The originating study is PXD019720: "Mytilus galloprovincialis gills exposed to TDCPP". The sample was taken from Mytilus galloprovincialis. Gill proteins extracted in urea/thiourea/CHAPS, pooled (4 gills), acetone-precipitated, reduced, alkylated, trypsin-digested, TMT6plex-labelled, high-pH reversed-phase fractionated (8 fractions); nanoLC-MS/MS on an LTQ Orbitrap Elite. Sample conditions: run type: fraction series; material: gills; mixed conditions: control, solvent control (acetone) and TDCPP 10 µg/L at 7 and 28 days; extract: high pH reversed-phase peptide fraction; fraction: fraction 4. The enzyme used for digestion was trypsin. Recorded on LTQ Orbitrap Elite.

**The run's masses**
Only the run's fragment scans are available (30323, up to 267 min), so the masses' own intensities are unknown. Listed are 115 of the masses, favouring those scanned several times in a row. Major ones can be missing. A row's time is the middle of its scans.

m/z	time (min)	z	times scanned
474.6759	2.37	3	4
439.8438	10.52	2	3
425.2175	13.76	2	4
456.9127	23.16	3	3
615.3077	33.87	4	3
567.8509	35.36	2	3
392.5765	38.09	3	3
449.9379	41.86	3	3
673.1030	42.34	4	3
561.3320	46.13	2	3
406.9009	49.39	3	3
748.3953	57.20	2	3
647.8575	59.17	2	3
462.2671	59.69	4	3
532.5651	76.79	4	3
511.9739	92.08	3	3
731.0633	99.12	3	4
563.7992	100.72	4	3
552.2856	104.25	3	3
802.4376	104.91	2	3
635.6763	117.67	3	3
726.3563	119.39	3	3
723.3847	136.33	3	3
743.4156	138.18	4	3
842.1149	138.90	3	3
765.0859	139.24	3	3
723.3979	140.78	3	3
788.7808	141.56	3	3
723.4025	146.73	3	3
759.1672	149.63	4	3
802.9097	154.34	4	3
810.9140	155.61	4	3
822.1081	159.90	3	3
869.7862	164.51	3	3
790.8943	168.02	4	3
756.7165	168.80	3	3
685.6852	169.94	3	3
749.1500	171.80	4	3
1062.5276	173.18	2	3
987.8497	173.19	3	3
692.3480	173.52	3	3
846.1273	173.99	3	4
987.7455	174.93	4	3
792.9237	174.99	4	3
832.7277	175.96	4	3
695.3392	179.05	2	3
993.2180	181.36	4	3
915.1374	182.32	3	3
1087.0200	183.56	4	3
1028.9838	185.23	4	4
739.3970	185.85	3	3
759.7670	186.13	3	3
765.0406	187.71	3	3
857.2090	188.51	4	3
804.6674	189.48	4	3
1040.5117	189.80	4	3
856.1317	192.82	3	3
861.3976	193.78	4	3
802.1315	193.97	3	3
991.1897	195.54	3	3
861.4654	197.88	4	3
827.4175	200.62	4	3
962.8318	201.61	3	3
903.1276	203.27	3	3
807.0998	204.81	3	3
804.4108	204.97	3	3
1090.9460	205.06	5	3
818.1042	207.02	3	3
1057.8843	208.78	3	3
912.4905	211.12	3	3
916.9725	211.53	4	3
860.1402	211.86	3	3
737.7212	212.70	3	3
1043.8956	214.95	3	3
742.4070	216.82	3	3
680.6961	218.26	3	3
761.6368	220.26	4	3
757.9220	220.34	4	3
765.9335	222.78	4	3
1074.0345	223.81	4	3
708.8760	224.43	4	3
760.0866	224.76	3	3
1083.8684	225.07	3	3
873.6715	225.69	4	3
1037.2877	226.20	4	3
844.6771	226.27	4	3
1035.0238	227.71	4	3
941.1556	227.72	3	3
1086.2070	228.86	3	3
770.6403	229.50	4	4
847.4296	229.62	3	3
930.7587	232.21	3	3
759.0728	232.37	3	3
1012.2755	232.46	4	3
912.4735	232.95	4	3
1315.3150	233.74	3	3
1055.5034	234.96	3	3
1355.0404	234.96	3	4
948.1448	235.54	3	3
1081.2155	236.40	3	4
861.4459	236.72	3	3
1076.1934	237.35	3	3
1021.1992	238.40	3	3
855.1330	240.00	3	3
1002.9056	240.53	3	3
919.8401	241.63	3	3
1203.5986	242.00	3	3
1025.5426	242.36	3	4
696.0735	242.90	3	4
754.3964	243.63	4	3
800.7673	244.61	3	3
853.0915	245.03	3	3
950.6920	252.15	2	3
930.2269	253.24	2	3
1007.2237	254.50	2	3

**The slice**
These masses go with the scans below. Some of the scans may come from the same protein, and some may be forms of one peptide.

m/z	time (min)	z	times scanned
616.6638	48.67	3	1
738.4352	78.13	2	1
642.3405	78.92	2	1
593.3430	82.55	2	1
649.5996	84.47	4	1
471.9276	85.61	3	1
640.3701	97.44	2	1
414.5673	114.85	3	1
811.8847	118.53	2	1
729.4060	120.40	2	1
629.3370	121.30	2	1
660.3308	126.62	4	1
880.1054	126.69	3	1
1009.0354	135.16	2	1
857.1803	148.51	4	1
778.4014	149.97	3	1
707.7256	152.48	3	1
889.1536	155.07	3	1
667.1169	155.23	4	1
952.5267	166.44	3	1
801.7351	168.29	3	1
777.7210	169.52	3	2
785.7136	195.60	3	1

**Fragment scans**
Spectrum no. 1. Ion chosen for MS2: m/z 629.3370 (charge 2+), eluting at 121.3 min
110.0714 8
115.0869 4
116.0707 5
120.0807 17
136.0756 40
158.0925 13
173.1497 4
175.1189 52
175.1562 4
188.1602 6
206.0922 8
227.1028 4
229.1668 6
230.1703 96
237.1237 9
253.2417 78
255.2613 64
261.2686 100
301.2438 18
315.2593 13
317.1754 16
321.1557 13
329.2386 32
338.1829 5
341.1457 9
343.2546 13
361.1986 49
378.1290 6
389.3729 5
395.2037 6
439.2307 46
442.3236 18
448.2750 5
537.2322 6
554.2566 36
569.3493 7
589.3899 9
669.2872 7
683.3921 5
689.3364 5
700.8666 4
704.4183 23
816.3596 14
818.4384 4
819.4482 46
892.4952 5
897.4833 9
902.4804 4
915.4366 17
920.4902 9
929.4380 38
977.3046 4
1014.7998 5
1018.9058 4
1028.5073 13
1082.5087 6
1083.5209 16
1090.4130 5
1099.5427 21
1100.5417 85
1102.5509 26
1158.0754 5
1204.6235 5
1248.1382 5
Ranked matches:
  (tmt)-VIFDDTYR [almost certain, 99%]
Source protein: Coiled-coil domain-containing protein 170 (MGAL_10B083858, A0A8B6BSQ3)
Labelled peaks: {"120.0807": "imm F", "136.0756": "imm Y", "158.0925": "y1-NH3", "175.1189": "y1", "230.1703": "intact tag", "301.2438": "a1", "321.1557": "y2-NH3", "329.2386": "b1", "338.1829": "y2", "378.1290": "internal FDD", "439.2307": "y3", "442.3236": "b2", "537.2322": "y4-NH3", "554.2566": "y4", "589.3899": "b3", "669.2872": "y5", "704.4183": "b4", "816.3596": "y6", "819.4482": "b5", "892.4952": "a6", "902.4804": "b6-H2O", "920.4902": "b6", "929.4380": "y7"}

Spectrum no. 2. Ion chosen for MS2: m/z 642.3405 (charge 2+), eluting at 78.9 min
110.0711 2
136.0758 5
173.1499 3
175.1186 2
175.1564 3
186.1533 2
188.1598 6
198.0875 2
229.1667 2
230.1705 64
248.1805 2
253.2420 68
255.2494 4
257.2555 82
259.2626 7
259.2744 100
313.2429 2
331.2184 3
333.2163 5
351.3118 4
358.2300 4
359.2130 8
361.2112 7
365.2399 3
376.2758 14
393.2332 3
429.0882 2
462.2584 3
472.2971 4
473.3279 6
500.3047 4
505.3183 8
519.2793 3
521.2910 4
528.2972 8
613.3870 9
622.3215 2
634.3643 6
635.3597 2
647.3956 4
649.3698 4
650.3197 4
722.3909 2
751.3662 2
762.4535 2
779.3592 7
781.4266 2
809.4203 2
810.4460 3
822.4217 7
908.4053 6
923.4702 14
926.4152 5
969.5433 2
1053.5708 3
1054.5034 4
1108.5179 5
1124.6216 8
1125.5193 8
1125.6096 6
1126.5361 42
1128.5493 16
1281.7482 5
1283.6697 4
Ranked matches:
  (tmt)-MTGMEEK(tmt) [highly likely, 90%]
Source protein: Coiled-coil domain-containing protein 170 (MGAL_10B083858, A0A8B6BSQ3)
Labelled peaks: {"230.1705": "intact tag", "333.2163": "a1", "361.2112": "b1", "376.2758": "y1", "462.2584": "b2", "505.3183": "y2", "519.2793": "b3", "622.3215": "a4", "634.3643": "y3", "650.3197": "b4", "751.3662": "a5", "779.3592": "b5", "822.4217": "y5", "908.4053": "b6", "923.4702": "y6", "1283.6697": "p"}

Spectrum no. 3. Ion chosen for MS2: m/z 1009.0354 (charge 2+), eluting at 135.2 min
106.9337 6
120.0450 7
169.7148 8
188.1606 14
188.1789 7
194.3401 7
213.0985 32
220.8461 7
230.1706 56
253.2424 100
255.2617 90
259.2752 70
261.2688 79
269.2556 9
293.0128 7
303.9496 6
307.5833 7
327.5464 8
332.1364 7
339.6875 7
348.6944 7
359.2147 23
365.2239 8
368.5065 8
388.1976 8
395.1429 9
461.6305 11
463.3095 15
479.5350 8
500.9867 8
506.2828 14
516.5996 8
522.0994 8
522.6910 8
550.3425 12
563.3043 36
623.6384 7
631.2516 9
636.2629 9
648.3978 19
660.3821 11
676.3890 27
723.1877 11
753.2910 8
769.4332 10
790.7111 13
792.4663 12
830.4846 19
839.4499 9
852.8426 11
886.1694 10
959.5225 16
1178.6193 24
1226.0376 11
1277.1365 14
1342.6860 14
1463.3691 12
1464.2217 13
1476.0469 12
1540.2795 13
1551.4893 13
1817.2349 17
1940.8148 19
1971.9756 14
Ranked matches:
  (tmt)-EFGLYGTNNLESSK(tmt) [almost certain, 99%]
Source protein: Prostaglandin-H2 D-isomerase / glutathione transferase (MGAL_10B084546, A0A8B6DUI6)
Labelled peaks: {"230.1706": "intact tag", "359.2147": "b1", "463.3095": "y2", "506.2828": "b2", "550.3425": "y3", "563.3043": "b3", "648.3978": "a4", "676.3890": "b4", "792.4663": "y5", "839.4499": "b5", "1178.6193": "y9"}

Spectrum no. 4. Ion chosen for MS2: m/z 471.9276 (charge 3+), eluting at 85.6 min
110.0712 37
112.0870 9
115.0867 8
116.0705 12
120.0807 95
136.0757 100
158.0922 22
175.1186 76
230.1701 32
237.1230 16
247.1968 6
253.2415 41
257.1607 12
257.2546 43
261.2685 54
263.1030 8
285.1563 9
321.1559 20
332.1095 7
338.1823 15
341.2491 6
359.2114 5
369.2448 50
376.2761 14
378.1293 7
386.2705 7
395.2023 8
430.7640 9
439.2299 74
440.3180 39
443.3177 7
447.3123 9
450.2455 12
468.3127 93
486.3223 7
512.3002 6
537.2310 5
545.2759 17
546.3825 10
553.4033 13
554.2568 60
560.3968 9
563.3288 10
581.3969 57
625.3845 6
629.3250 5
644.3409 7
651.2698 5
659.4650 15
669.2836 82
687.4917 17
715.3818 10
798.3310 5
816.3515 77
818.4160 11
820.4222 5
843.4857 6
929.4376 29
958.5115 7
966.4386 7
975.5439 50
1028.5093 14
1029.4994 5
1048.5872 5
Against scan 1, this peptide measures about 156.10 Da heavier. Recurring here: that scan's y1, y2, y3, y4, y5, y6 and y7. Shifted by that mass: that scan's b5 to 975.5439 (b6 here).
Ranked matches:
  (tmt)-RVIFDDTYR [almost certain, 99%]
Source protein: Coiled-coil domain-containing protein 170 (MGAL_10B083858, A0A8B6BSQ3)
Labelled peaks: {"112.0870": "imm R-NH3", "120.0807": "imm F", "136.0757": "imm Y", "158.0922": "y1-NH3", "175.1186": "y1", "230.1701": "intact tag", "263.1030": "internal FD", "321.1559": "y2-NH3", "332.1095": "internal DDT", "338.1823": "y2", "378.1293": "internal FDD", "386.2705": "b1", "430.7640": "b5++", "439.2299": "y3", "468.3127": "b2-NH3", "537.2310": "y4-NH3", "554.2568": "y4", "581.3969": "b3-NH3", "651.2698": "y5-H2O", "669.2836": "y5", "816.3515": "y6", "843.4857": "b5-NH3", "929.4376": "y7", "958.5115": "b6-NH3", "975.5439": "b6", "1028.5093": "y8"}

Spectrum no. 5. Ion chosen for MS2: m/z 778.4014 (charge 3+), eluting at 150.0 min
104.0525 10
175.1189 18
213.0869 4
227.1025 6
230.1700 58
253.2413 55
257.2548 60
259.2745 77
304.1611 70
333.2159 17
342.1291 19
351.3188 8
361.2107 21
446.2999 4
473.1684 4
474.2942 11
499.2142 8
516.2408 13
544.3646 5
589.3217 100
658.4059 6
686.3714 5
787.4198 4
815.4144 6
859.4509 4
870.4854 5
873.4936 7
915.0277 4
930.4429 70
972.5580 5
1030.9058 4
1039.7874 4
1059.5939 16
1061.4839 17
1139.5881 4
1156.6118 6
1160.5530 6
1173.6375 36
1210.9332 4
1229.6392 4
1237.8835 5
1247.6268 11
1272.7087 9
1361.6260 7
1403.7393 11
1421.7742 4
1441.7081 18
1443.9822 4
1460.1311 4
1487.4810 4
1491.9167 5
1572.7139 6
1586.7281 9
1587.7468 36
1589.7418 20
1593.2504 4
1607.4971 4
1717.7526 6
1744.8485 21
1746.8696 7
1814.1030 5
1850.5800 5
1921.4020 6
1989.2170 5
Ranked matches:
  (tmt)-MLDPEDMVNSVK(tmt)PDER [almost certain, 99%]
Source protein: Actinin alpha (MGAL_10B074205, A0A8B6H3U1)
Labelled peaks: {"104.0525": "imm M", "175.1189": "y1", "213.0869": "internal DP", "227.1025": "internal PE", "230.1700": "intact tag", "304.1611": "y2", "333.2159": "a1", "342.1291": "internal DPE", "361.2107": "b1", "446.2999": "a2", "473.1684": "internal PEDM", "474.2942": "b2", "499.2142": "y4-NH3", "516.2408": "y4", "544.3646": "internal SVK(tmt)", "589.3217": "b3", "658.4059": "internal NSVK(tmt)", "686.3714": "b4", "787.4198": "a5", "815.4144": "b5", "873.4936": "y5", "930.4429": "b6", "972.5580": "y6", "1059.5939": "y7", "1061.4839": "b7", "1156.6118": "y8-NH3", "1160.5530": "b8", "1173.6375": "y8", "1272.7087": "y9", "1361.6260": "b10", "1403.7393": "y10"}

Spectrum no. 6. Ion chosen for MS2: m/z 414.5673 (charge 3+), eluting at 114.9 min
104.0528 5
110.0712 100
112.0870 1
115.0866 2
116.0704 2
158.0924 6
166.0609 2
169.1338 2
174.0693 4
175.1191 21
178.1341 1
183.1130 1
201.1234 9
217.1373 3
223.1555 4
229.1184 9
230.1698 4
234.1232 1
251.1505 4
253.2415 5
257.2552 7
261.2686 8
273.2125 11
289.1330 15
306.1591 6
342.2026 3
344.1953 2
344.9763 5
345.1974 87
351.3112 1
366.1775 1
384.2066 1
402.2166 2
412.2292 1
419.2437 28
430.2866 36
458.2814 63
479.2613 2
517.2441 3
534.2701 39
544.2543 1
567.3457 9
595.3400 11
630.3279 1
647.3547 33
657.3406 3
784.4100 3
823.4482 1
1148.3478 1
Ranked matches:
  (tmt)-DLHLDLMR [almost certain, 99%]
Source protein: Coiled-coil domain-containing protein 170 (MGAL_10B083858, A0A8B6BSQ3)
Labelled peaks: {"104.0528": "imm M", "110.0712": "imm H", "112.0870": "imm R-NH3", "158.0924": "y1-NH3", "175.1191": "y1", "201.1234": "internal LD-CO", "223.1555": "internal LH-CO", "229.1184": "internal LD", "230.1698": "intact tag", "251.1505": "internal LH", "289.1330": "y2-NH3", "306.1591": "y2", "342.2026": "internal LDL", "345.1974": "b1", "366.1775": "internal HLD", "402.2166": "y3-NH3", "412.2292": "b5++", "419.2437": "y3", "430.2866": "a2", "458.2814": "b2", "479.2613": "internal LHLD", "517.2441": "y4-NH3", "534.2701": "y4", "567.3457": "a3", "595.3400": "b3", "630.3279": "y5-NH3", "647.3547": "y5", "784.4100": "y6", "823.4482": "b5"}

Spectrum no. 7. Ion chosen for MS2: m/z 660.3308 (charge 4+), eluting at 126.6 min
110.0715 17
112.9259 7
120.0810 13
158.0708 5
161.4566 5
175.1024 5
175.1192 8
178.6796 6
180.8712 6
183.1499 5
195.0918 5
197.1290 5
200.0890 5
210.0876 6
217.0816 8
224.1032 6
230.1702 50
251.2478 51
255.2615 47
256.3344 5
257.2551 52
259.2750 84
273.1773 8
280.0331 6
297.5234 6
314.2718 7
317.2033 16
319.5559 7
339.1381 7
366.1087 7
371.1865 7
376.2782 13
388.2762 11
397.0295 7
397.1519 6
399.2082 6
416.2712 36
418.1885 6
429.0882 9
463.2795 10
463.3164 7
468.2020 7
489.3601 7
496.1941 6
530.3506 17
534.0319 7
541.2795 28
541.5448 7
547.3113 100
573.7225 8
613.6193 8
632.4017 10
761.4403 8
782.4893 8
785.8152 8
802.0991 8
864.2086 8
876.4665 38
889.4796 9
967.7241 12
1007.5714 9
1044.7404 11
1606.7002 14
Ranked matches:
  (tmt)-SVMITDGPDDNGNMFERPGK(tmt) [highly likely, 90%]
Source protein: Cytochrome c domain-containing protein (MGAL_10B032377, A0A8B6FTB7)
Labelled peaks: {"120.0810": "imm F", "230.1702": "intact tag", "317.2033": "b1", "376.2782": "y1", "388.2762": "a2", "416.2712": "b2", "530.3506": "y3", "547.3113": "b3", "761.4403": "b5", "876.4665": "b6"}

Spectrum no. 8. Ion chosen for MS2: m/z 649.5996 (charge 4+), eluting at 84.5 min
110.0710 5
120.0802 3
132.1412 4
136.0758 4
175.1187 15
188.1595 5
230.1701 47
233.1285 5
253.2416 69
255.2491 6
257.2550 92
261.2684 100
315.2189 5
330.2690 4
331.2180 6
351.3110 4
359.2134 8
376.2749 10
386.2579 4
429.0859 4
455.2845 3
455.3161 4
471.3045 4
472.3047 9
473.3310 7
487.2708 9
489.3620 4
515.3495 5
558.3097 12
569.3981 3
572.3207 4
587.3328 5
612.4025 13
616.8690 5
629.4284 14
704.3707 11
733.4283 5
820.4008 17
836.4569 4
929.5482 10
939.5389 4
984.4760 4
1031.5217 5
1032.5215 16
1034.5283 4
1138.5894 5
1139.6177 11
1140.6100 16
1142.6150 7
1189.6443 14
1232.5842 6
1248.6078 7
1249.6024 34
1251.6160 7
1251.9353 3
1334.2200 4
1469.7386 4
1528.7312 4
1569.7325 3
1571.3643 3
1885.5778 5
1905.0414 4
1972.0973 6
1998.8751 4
Ranked matches:
  (tmt)-EQAFDK(tmt)NDPYANDPK(tmt)R [almost certain, 99%]
Source protein: Sulfite oxidase (MGAL_10B073929, A0A8B6CNQ4)
Labelled peaks: {"120.0802": "imm F", "136.0758": "imm Y", "175.1187": "y1", "230.1701": "intact tag", "315.2189": "y3++", "331.2180": "a1", "359.2134": "b1", "487.2708": "b2", "515.3495": "y2-NH3", "558.3097": "b3", "587.3328": "internal DK(tmt)N", "612.4025": "y3-NH3", "629.4284": "y3", "820.4008": "b5", "929.5482": "y6", "1032.5215": "b14++", "1189.6443": "y8"}

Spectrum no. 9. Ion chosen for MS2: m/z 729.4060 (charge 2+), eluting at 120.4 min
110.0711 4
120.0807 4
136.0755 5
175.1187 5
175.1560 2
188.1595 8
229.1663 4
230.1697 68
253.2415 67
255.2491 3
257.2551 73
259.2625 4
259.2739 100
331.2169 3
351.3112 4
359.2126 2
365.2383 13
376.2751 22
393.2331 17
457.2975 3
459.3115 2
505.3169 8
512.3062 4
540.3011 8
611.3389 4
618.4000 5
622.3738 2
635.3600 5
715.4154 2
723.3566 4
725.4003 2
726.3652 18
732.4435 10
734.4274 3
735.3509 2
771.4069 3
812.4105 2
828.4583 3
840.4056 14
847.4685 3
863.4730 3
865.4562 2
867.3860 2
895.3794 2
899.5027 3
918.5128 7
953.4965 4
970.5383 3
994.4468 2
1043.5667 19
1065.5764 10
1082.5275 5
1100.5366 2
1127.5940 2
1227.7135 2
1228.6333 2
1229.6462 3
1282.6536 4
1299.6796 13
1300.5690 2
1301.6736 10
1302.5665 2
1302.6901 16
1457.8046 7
Ranked matches:
  (tmt)-YFADNLEK(tmt) [almost certain, 99%]
Source protein: Guanine nucleotide-binding protein subunit alpha-12 (MGAL_10B068275, A0A8B6F720)
Labelled peaks: {"120.0807": "imm F", "136.0755": "imm Y", "230.1697": "intact tag", "365.2383": "a1", "376.2751": "y1", "393.2331": "b1", "505.3169": "y2", "512.3062": "a2", "540.3011": "b2", "611.3389": "b3", "618.4000": "y3", "715.4154": "y4-NH3", "726.3652": "b4", "732.4435": "y4", "812.4105": "a5", "840.4056": "b5", "847.4685": "y5", "918.5128": "y6", "953.4965": "b6", "1065.5764": "y7", "1082.5275": "b7", "1457.8046": "p"}
Probable co-eluting peptide: (tmt)-DFQDC(cam)VAFAR, charge 2, m/z 729.36; its peaks: y1 175.1187, y6 723.3566, b4 735.3509, b5 895.3794, b6 994.4468

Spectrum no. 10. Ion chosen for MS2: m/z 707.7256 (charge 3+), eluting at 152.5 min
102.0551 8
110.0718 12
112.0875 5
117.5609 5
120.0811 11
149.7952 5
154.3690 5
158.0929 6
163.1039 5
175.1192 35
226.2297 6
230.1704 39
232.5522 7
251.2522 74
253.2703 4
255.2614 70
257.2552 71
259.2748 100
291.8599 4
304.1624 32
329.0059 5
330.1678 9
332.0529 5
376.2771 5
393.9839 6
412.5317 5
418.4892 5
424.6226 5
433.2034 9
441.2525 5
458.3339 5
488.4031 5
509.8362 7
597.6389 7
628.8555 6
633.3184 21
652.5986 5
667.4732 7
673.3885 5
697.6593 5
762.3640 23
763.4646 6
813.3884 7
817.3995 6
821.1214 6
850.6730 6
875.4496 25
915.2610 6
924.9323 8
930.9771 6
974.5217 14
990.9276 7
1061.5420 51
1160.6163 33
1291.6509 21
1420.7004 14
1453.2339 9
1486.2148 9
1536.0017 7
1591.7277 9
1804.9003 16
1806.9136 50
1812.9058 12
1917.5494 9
Ranked matches:
  (tmt)-NK(tmt)EMVSVIESLEER [almost certain, 99%]
Source protein: Coiled-coil domain-containing protein 170 (MGAL_10B083858, A0A8B6BSQ3)
Labelled peaks: {"102.0551": "imm E", "112.0875": "imm R-NH3", "158.0929": "y1-NH3", "175.1192": "y1", "230.1704": "intact tag", "304.1624": "y2", "330.1678": "internal IES", "433.2034": "y3", "633.3184": "y5", "762.3640": "y6", "875.4496": "y7", "974.5217": "y8", "1061.5420": "y9", "1160.6163": "y10", "1291.6509": "y11", "1420.7004": "y12"}

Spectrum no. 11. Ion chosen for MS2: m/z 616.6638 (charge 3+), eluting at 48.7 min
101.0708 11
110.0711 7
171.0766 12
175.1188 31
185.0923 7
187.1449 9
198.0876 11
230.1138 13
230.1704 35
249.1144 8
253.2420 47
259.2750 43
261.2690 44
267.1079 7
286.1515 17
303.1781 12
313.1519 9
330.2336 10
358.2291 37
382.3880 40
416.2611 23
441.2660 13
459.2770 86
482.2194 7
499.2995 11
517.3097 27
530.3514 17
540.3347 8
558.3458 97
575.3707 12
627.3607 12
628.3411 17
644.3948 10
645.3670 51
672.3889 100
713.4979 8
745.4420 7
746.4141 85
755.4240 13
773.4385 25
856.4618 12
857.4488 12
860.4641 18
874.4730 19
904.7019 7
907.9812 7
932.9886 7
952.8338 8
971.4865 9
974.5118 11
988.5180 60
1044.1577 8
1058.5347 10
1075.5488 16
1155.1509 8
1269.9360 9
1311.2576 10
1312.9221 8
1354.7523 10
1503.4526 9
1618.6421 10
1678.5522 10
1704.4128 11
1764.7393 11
Ranked matches:
  (tmt)-QTVNTSNQTQTIQR [almost certain, 99%]
Source protein: Coiled-coil domain-containing protein 170 (MGAL_10B083858, A0A8B6BSQ3)
Labelled peaks: {"101.0708": "imm Q", "175.1188": "y1", "230.1138": "internal QT", "230.1704": "intact tag", "286.1515": "y2-NH3", "303.1781": "y2", "330.2336": "a1", "358.2291": "b1", "416.2611": "y3", "441.2660": "b2-H2O", "459.2770": "b2", "499.2995": "y4-H2O", "517.3097": "y4", "530.3514": "a3", "540.3347": "b3-H2O", "558.3458": "b3", "627.3607": "y5-H2O", "628.3411": "y5-NH3", "644.3948": "a4", "645.3670": "y5", "672.3889": "b4", "745.4420": "a5", "746.4141": "y6", "755.4240": "b5-H2O", "773.4385": "b5", "856.4618": "y7-H2O", "857.4488": "y7-NH3", "860.4641": "b6", "874.4730": "y7", "971.4865": "y8-NH3", "974.5118": "b7", "988.5180": "y8", "1075.5488": "y9"}

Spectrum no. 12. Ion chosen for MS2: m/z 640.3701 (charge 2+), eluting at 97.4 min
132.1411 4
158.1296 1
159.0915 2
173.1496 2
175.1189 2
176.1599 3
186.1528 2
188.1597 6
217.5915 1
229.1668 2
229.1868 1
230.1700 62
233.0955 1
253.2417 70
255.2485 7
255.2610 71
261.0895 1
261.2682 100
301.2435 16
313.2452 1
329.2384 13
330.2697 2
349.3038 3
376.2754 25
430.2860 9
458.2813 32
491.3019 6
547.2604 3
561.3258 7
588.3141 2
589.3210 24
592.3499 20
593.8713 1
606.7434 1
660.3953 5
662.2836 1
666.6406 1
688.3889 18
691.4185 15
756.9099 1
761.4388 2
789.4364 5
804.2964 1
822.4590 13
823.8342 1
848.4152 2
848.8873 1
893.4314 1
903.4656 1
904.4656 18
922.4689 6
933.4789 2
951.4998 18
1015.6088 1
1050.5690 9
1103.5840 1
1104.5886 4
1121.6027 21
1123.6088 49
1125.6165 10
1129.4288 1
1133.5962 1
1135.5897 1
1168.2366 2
Ranked matches:
  (tmt)-VEMVTDK(tmt) [almost certain, 99%]
Source protein: Heterogeneous nuclear ribonucleoprotein A1/A3 (MGAL_10B015944, A0A8B6D225)
Labelled peaks: {"230.1700": "intact tag", "301.2435": "a1", "329.2384": "b1", "376.2754": "y1", "430.2860": "a2", "458.2813": "b2", "491.3019": "y2", "561.3258": "a3", "589.3210": "b3", "592.3499": "y3", "660.3953": "a4", "688.3889": "b4", "691.4185": "y4", "761.4388": "a5", "789.4364": "b5", "822.4590": "y5", "904.4656": "b6", "951.4998": "y6"}

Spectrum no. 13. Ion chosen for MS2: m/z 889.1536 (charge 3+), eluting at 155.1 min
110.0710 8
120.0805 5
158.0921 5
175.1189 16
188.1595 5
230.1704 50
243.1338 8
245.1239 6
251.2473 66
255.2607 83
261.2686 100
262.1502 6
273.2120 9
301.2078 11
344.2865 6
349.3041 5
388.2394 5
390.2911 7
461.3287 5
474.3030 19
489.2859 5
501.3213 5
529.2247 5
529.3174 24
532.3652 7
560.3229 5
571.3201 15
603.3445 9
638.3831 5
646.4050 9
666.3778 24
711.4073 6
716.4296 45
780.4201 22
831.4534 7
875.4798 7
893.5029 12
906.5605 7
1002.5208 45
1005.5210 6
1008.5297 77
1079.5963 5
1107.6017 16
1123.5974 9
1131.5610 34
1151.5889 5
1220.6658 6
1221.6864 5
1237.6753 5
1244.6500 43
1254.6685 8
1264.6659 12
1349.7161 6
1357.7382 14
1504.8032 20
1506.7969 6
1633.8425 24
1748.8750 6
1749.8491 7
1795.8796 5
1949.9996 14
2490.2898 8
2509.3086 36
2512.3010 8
Ranked matches:
  (tmt)-ASTAK(tmt)DEFLLEGNDIELVSR [almost certain, 99%]
Source protein: Large ribosomal subunit protein uL6 (MGAL_10B005528, A0A8B6D5A0)
Labelled peaks: {"120.0805": "imm F", "158.0921": "y1-NH3", "175.1189": "y1", "230.1704": "intact tag", "245.1239": "y2-NH3", "262.1502": "y2", "273.2120": "a1", "301.2078": "b1", "388.2394": "b2", "474.3030": "y4", "489.2859": "b3", "560.3229": "b4", "603.3445": "y5", "711.4073": "b9++", "716.4296": "y6", "831.4534": "y7", "1002.5208": "y9", "1131.5610": "y10", "1244.6500": "y11", "1357.7382": "y12", "1504.8032": "y13", "1633.8425": "y14", "1748.8750": "y15", "1949.9996": "b14"}

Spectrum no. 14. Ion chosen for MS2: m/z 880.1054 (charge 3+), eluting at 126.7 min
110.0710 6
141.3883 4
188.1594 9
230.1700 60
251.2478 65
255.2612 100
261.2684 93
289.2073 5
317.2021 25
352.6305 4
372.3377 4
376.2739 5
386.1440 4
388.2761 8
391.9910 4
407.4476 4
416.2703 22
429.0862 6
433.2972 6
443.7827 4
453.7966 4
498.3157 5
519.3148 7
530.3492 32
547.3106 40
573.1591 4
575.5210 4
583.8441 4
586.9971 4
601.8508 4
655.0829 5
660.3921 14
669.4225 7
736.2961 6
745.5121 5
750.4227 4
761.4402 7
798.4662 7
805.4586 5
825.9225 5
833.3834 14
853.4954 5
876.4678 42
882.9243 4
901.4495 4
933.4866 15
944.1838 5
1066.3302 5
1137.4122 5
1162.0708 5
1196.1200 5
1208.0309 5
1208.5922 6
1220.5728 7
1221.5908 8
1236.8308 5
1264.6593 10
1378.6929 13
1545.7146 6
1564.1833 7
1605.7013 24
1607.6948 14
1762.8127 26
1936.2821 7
The same neutral mass as scan 7, at another charge and at about the same time. Recurring here: scan 7's b1, b2, b3, b5, b6, y1 and y3.
Ranked matches:
  (tmt)-SVMITDGPDDNGNMFERPGK(tmt) [almost certain, 99%]
Source protein: Cytochrome c domain-containing protein (MGAL_10B032377, A0A8B6FTB7)
Labelled peaks: {"230.1700": "intact tag", "289.2073": "a1", "317.2021": "b1", "376.2739": "y1", "388.2761": "a2", "416.2703": "b2", "433.2972": "y2", "519.3148": "a3", "530.3492": "y3", "547.3106": "b3", "660.3921": "b4", "669.4225": "y4-NH3", "761.4402": "b5", "798.4662": "y5-NH3", "876.4678": "b6", "933.4866": "b7", "1264.6593": "y9", "1378.6929": "y10", "1545.7146": "b13", "1762.8127": "y14"}

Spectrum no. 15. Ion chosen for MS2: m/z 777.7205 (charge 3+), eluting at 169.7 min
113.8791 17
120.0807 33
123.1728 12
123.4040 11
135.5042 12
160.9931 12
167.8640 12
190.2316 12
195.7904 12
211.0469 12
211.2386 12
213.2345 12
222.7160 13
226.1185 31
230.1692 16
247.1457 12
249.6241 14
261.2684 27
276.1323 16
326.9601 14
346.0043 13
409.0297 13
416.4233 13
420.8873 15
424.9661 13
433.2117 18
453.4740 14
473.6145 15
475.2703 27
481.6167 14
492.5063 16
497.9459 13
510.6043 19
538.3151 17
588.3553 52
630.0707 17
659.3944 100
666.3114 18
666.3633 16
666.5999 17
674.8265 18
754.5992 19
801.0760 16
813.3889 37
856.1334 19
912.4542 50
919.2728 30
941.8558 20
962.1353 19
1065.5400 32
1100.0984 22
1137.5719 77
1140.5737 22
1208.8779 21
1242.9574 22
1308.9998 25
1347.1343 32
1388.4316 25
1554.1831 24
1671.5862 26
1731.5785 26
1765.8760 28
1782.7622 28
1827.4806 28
Ranked matches:
  (tmt)-GTSIAFGSDEPQVFSEFQR [highly likely, 90%]
Source protein: Uncharacterized protein (MGAL_10B023232, A0A8B6H5N1)
Labelled peaks: {"120.0807": "imm F", "230.1692": "intact tag", "276.1323": "internal AFG", "475.2703": "b3", "588.3553": "b4", "659.3944": "b5", "666.3114": "y5", "813.3889": "y6", "912.4542": "y7", "1065.5400": "b9", "1137.5719": "y9"}

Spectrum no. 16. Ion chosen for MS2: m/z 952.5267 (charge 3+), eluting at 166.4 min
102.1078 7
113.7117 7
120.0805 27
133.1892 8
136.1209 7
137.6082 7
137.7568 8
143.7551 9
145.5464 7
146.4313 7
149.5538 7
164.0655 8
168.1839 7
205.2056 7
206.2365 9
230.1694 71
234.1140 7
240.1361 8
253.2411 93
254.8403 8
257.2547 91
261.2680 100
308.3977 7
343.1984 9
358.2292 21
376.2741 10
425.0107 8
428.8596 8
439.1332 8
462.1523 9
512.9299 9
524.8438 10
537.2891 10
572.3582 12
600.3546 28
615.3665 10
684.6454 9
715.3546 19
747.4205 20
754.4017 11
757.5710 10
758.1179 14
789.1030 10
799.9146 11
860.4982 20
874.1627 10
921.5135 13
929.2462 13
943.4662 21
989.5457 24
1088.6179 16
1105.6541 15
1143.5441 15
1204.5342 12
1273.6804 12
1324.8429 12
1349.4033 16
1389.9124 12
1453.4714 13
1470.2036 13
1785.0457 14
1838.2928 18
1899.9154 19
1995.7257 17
Ranked matches:
  (tmt)-QLEFLEVQEEYIK(tmt)DEQK(tmt) [almost certain, 99%]
Source protein: 26S proteasome regulatory subunit 6B (MGAL_10B004106, A0A8B6BZU0)
Labelled peaks: {"120.0805": "imm F", "230.1694": "intact tag", "358.2292": "b1", "376.2741": "y1", "572.3582": "a3", "600.3546": "b3", "615.3665": "y3-H2O", "747.4205": "b4", "860.4982": "b5", "989.5457": "b6", "1088.6179": "b7", "1105.6541": "y5"}

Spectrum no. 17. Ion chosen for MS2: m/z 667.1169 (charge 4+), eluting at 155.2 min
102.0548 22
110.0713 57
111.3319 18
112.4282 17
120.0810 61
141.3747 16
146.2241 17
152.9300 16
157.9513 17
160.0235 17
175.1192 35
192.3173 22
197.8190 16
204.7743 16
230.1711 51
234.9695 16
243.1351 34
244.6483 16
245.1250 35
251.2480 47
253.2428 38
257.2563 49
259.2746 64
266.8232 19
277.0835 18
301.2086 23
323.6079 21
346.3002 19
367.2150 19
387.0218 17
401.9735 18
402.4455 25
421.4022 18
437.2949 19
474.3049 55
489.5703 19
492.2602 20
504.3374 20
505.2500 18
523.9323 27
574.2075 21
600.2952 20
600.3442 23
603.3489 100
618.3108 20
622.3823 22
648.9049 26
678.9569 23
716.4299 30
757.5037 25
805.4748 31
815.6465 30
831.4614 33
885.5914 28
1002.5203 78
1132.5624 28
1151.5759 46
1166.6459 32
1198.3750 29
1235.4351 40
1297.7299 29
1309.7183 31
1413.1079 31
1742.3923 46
The same neutral mass as scan 13, in a different charge state and at about the same time. The peaks in common include scan 13's b1, y1, y4, y5, y6, y7 and y9.
Ranked matches:
  (tmt)-ASTAK(tmt)DEFLLEGNDIELVSR [highly likely, 90%]
Source protein: Large ribosomal subunit protein uL6 (MGAL_10B005528, A0A8B6D5A0)
Labelled peaks: {"102.0548": "imm E", "120.0810": "imm F", "175.1192": "y1", "230.1711": "intact tag", "245.1250": "y2-NH3", "301.2086": "b1", "474.3049": "y4", "603.3489": "y5", "716.4299": "y6", "831.4614": "y7", "1002.5203": "y9"}

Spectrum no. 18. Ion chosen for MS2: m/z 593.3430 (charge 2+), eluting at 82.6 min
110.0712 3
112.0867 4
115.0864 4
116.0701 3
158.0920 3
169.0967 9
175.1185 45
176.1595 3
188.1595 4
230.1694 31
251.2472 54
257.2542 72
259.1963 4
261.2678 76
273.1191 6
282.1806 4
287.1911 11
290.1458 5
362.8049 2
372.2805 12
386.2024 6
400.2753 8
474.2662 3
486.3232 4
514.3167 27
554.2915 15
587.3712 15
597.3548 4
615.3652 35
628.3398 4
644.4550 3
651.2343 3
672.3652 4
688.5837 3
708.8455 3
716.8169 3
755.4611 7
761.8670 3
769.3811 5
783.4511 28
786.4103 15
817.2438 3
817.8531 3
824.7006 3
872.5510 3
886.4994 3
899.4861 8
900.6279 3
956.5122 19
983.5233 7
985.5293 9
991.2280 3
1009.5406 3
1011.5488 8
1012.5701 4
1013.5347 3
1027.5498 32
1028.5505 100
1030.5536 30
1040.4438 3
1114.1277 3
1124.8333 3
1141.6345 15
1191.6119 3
Ranked matches:
  (tmt)-GINTPALDR [almost certain, 99%]
Source protein: H(+)-transporting two-sector ATPase (MGAL_10B024598, A0A8B6EUI4)
Labelled peaks: {"112.0867": "imm R-NH3", "158.0920": "y1-NH3", "175.1185": "y1", "230.1694": "intact tag", "259.1963": "a1", "273.1191": "y2-NH3", "282.1806": "internal PAL", "287.1911": "b1", "290.1458": "y2", "372.2805": "a2", "386.2024": "y3-NH3", "400.2753": "b2", "474.2662": "y4", "486.3232": "a3", "514.3167": "b3", "554.2915": "y5-NH3", "587.3712": "a4", "597.3548": "b4-H2O", "615.3652": "b4", "672.3652": "y6", "755.4611": "a6", "769.3811": "y7-NH3", "783.4511": "b6", "786.4103": "y7", "899.4861": "y8"}

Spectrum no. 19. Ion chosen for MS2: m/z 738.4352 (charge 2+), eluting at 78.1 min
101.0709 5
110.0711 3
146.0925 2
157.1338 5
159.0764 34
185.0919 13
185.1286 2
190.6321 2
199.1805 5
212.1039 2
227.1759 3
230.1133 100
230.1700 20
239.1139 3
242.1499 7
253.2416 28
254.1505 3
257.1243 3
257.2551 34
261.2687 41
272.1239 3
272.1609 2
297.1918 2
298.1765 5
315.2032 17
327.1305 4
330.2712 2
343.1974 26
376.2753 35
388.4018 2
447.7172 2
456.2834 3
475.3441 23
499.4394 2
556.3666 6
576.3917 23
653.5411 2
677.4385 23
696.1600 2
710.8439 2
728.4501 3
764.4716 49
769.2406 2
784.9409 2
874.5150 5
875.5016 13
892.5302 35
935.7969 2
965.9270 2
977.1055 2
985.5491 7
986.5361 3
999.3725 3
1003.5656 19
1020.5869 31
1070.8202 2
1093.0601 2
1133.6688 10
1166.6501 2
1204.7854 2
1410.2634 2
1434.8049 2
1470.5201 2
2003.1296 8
Ranked matches:
  SAALIQQSTTVK(tmt) [almost certain, 99%]
Source protein: Large ribosomal subunit protein uL6 (MGAL_10B005528, A0A8B6D5A0)
Labelled peaks: {"101.0709": "imm Q", "157.1338": "internal AL-CO", "159.0764": "b2", "185.1286": "internal AL", "199.1805": "internal LI-CO", "212.1039": "b3-H2O", "227.1759": "internal LI", "230.1133": "b3", "230.1700": "intact tag", "242.1499": "internal IQ", "257.1243": "internal QQ", "315.2032": "a4", "343.1974": "b4", "376.2753": "y1", "456.2834": "b5", "475.3441": "y2", "576.3917": "y3", "677.4385": "y4", "764.4716": "y5", "874.5150": "y6-H2O", "875.5016": "y6-NH3", "892.5302": "y6", "1003.5656": "y7-NH3", "1020.5869": "y7", "1133.6688": "y8"}

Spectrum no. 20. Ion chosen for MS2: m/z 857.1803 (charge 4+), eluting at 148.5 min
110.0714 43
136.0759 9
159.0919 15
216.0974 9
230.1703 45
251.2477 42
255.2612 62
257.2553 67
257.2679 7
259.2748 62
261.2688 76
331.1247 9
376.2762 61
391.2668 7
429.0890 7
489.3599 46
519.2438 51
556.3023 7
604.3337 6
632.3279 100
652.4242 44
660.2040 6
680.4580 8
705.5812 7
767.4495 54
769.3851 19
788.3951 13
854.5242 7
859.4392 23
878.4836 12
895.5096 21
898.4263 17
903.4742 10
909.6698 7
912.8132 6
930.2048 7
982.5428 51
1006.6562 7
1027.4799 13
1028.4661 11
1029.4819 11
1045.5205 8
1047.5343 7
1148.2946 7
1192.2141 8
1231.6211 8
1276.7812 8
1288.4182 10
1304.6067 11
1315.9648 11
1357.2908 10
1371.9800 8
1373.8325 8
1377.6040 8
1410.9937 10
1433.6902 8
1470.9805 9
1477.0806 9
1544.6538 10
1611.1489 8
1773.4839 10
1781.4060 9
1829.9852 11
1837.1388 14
Ranked matches:
  (tmt)-C(cam)EIHEEWAEGK(tmt)EDMLQSQDYLK(tmt) [almost certain, 99%]
Source protein: Actinin alpha (MGAL_10B074205, A0A8B6H3U1)
Labelled peaks: {"110.0714": "imm H", "136.0759": "imm Y", "159.0919": "imm W", "216.0974": "internal QS", "230.1703": "intact tag", "331.1247": "internal SQD", "376.2762": "y1", "489.3599": "y2", "519.2438": "b2", "604.3337": "a3", "632.3279": "b3", "652.4242": "y3", "767.4495": "y4", "769.3851": "b4", "878.4836": "y5-NH3", "895.5096": "y5", "898.4263": "b5", "982.5428": "y6", "1027.4799": "b6"}

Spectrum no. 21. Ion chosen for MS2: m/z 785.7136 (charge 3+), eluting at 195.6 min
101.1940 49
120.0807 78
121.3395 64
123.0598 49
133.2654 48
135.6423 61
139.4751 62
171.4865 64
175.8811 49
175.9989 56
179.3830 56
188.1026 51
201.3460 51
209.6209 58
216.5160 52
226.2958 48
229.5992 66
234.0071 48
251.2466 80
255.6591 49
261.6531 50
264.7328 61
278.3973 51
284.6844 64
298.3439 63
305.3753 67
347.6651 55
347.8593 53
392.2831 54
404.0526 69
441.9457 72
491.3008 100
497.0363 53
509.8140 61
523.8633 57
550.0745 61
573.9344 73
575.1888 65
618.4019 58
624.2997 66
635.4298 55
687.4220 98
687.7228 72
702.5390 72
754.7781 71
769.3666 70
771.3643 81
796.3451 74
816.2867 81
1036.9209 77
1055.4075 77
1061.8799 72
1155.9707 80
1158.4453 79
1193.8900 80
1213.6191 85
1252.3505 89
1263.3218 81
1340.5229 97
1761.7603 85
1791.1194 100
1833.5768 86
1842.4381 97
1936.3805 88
Ranked matches:
  (tmt)-SFC(cam)FVEFEDYDPVDK(tmt) [highly likely, 90%]
Source protein: Heterogeneous nuclear ribonucleoprotein A1/A3 (MGAL_10B015944, A0A8B6D225)
Labelled peaks: {"120.0807": "imm F", "491.3008": "y2", "624.2997": "b3", "687.4220": "y4", "771.3643": "b4"}

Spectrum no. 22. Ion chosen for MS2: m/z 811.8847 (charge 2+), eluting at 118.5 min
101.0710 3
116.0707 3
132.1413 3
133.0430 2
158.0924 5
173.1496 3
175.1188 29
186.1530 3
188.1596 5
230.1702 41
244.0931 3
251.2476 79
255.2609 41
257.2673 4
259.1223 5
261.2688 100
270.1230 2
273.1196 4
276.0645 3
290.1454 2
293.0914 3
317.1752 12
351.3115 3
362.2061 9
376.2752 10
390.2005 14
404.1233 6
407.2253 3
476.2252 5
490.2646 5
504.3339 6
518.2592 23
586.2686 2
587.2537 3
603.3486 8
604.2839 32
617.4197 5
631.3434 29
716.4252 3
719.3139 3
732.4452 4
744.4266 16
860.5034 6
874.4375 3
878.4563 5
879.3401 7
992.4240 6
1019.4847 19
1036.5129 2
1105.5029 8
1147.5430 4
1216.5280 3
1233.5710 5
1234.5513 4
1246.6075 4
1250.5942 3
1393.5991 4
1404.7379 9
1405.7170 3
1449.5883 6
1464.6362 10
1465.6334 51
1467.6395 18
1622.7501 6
Ranked matches:
  (tmt)-C(cam)QLIC(cam)DQWDR [almost certain, 99%]
Source protein: Actinin alpha (MGAL_10B074205, A0A8B6H3U1)
Labelled peaks: {"101.0710": "imm Q", "133.0430": "imm C(cam)", "158.0924": "y1-NH3", "175.1188": "y1", "230.1702": "intact tag", "273.1196": "y2-NH3", "290.1454": "y2", "362.2061": "a1", "390.2005": "b1", "404.1233": "internal C(cam)DQ", "476.2252": "y3", "490.2646": "a2", "518.2592": "b2", "586.2686": "y4-H2O", "587.2537": "y4-NH3", "603.3486": "a3", "604.2839": "y4", "631.3434": "b3", "719.3139": "y5", "744.4266": "b4", "879.3401": "y6", "992.4240": "y7", "1019.4847": "b6", "1105.5029": "y8", "1147.5430": "b7", "1233.5710": "y9", "1622.7501": "p"}

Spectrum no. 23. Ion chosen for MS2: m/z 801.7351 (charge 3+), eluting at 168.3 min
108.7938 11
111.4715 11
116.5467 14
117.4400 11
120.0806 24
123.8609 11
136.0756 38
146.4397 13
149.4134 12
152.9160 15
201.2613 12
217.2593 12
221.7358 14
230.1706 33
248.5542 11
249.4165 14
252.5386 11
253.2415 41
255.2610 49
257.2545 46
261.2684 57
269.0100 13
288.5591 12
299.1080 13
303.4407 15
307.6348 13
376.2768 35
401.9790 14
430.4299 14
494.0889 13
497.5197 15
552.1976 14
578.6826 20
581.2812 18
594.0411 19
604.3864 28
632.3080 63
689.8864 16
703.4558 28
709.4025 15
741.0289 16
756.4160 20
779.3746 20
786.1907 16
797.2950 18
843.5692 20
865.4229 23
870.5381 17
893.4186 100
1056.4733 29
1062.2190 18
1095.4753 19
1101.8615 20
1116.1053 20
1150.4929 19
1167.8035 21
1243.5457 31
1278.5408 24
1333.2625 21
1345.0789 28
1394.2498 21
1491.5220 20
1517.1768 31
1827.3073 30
Ranked matches:
  (tmt)-EGTDFNYEGC(cam)INAVIDK(tmt) [highly likely, 90%]
Source protein: Uncharacterized protein (MGAL_10B077028, A0A8B6EEE8)
Labelled peaks: {"120.0806": "imm F", "136.0756": "imm Y", "230.1706": "intact tag", "376.2768": "y1", "604.3864": "y3", "632.3080": "b4", "703.4558": "y4", "779.3746": "b5", "865.4229": "a6", "893.4186": "b6", "1056.4733": "b7"}

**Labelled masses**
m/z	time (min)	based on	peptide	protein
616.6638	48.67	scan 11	(tmt)-QTVNTSNQTQTIQR	Coiled-coil domain-containing protein 170 (A0A8B6BSQ3)
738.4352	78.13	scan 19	SAALIQQSTTVK(tmt)	Large ribosomal subunit protein uL6 (A0A8B6D5A0)
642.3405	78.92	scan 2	(tmt)-MTGMEEK(tmt)	Coiled-coil domain-containing protein 170 (A0A8B6BSQ3)
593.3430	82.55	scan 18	(tmt)-GINTPALDR	H(+)-transporting two-sector ATPase (A0A8B6EUI4)
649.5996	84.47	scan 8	(tmt)-EQAFDK(tmt)NDPYANDPK(tmt)R	Sulfite oxidase (A0A8B6CNQ4)
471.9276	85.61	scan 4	(tmt)-RVIFDDTYR	Coiled-coil domain-containing protein 170 (A0A8B6BSQ3)
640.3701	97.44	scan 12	(tmt)-VEMVTDK(tmt)	Heterogeneous nuclear ribonucleoprotein A1/A3 (A0A8B6D225)
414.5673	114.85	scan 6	(tmt)-DLHLDLMR	Coiled-coil domain-containing protein 170 (A0A8B6BSQ3)
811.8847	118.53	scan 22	(tmt)-C(cam)QLIC(cam)DQWDR	Actinin alpha (A0A8B6H3U1)
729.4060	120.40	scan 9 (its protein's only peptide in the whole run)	(tmt)-YFADNLEK(tmt)	Guanine nucleotide-binding protein subunit alpha-12 (A0A8B6F720) (rests on one peptide)
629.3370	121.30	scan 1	(tmt)-VIFDDTYR	Coiled-coil domain-containing protein 170 (A0A8B6BSQ3)
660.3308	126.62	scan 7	(tmt)-SVMITDGPDDNGNMFERPGK(tmt)	Cytochrome c domain-containing protein (A0A8B6FTB7)
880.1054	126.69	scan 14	(tmt)-SVMITDGPDDNGNMFERPGK(tmt)	Cytochrome c domain-containing protein (A0A8B6FTB7)
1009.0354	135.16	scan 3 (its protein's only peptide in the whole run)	(tmt)-EFGLYGTNNLESSK(tmt)	Prostaglandin-H2 D-isomerase / glutathione transferase (A0A8B6DUI6) (rests on one peptide)
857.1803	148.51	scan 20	(tmt)-C(cam)EIHEEWAEGK(tmt)EDMLQSQDYLK(tmt)	Actinin alpha (A0A8B6H3U1)
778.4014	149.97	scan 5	(tmt)-MLDPEDMVNSVK(tmt)PDER	Actinin alpha (A0A8B6H3U1)
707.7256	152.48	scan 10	(tmt)-NK(tmt)EMVSVIESLEER	Coiled-coil domain-containing protein 170 (A0A8B6BSQ3)
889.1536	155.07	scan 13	(tmt)-ASTAK(tmt)DEFLLEGNDIELVSR	Large ribosomal subunit protein uL6 (A0A8B6D5A0)
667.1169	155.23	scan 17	(tmt)-ASTAK(tmt)DEFLLEGNDIELVSR	Large ribosomal subunit protein uL6 (A0A8B6D5A0)
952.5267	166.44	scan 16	(tmt)-QLEFLEVQEEYIK(tmt)DEQK(tmt)	26S proteasome regulatory subunit 6B (A0A8B6BZU0)
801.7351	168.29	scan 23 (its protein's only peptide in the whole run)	(tmt)-EGTDFNYEGC(cam)INAVIDK(tmt)	Uncharacterized protein (A0A8B6EEE8) (rests on one peptide)
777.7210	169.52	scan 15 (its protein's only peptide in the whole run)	(tmt)-GTSIAFGSDEPQVFSEFQR	Uncharacterized protein (A0A8B6H5N1) (rests on one peptide)
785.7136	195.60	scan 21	(tmt)-SFC(cam)FVEFEDYDPVDK(tmt)	Heterogeneous nuclear ribonucleoprotein A1/A3 (A0A8B6D225)

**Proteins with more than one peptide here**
- Scans 1, 2, 4, 6, 10 and 11: 6 peptides of Coiled-coil domain-containing protein 170 (MGAL_10B083858, A0A8B6BSQ3). These scans cover residues 27-35, 464-477, 606-613, 616-622 and 821-834 of its 861 residues.
- Scans 5, 20 and 22: 3 peptides of Actinin alpha (MGAL_10B074205, A0A8B6H3U1). These scans cover residues 31-46, 213-234 and 286-295 of its 701 residues.
- Scans 12 and 21: 2 peptides of Heterogeneous nuclear ribonucleoprotein A1/A3 (MGAL_10B015944, A0A8B6D225). These scans cover residues 158-164 and 171-185 of its 355 residues.
- Scans 13, 17 and 19: 2 peptides of Large ribosomal subunit protein uL6 (MGAL_10B005528, A0A8B6D5A0). These scans cover residues 167-198 of its 218 residues.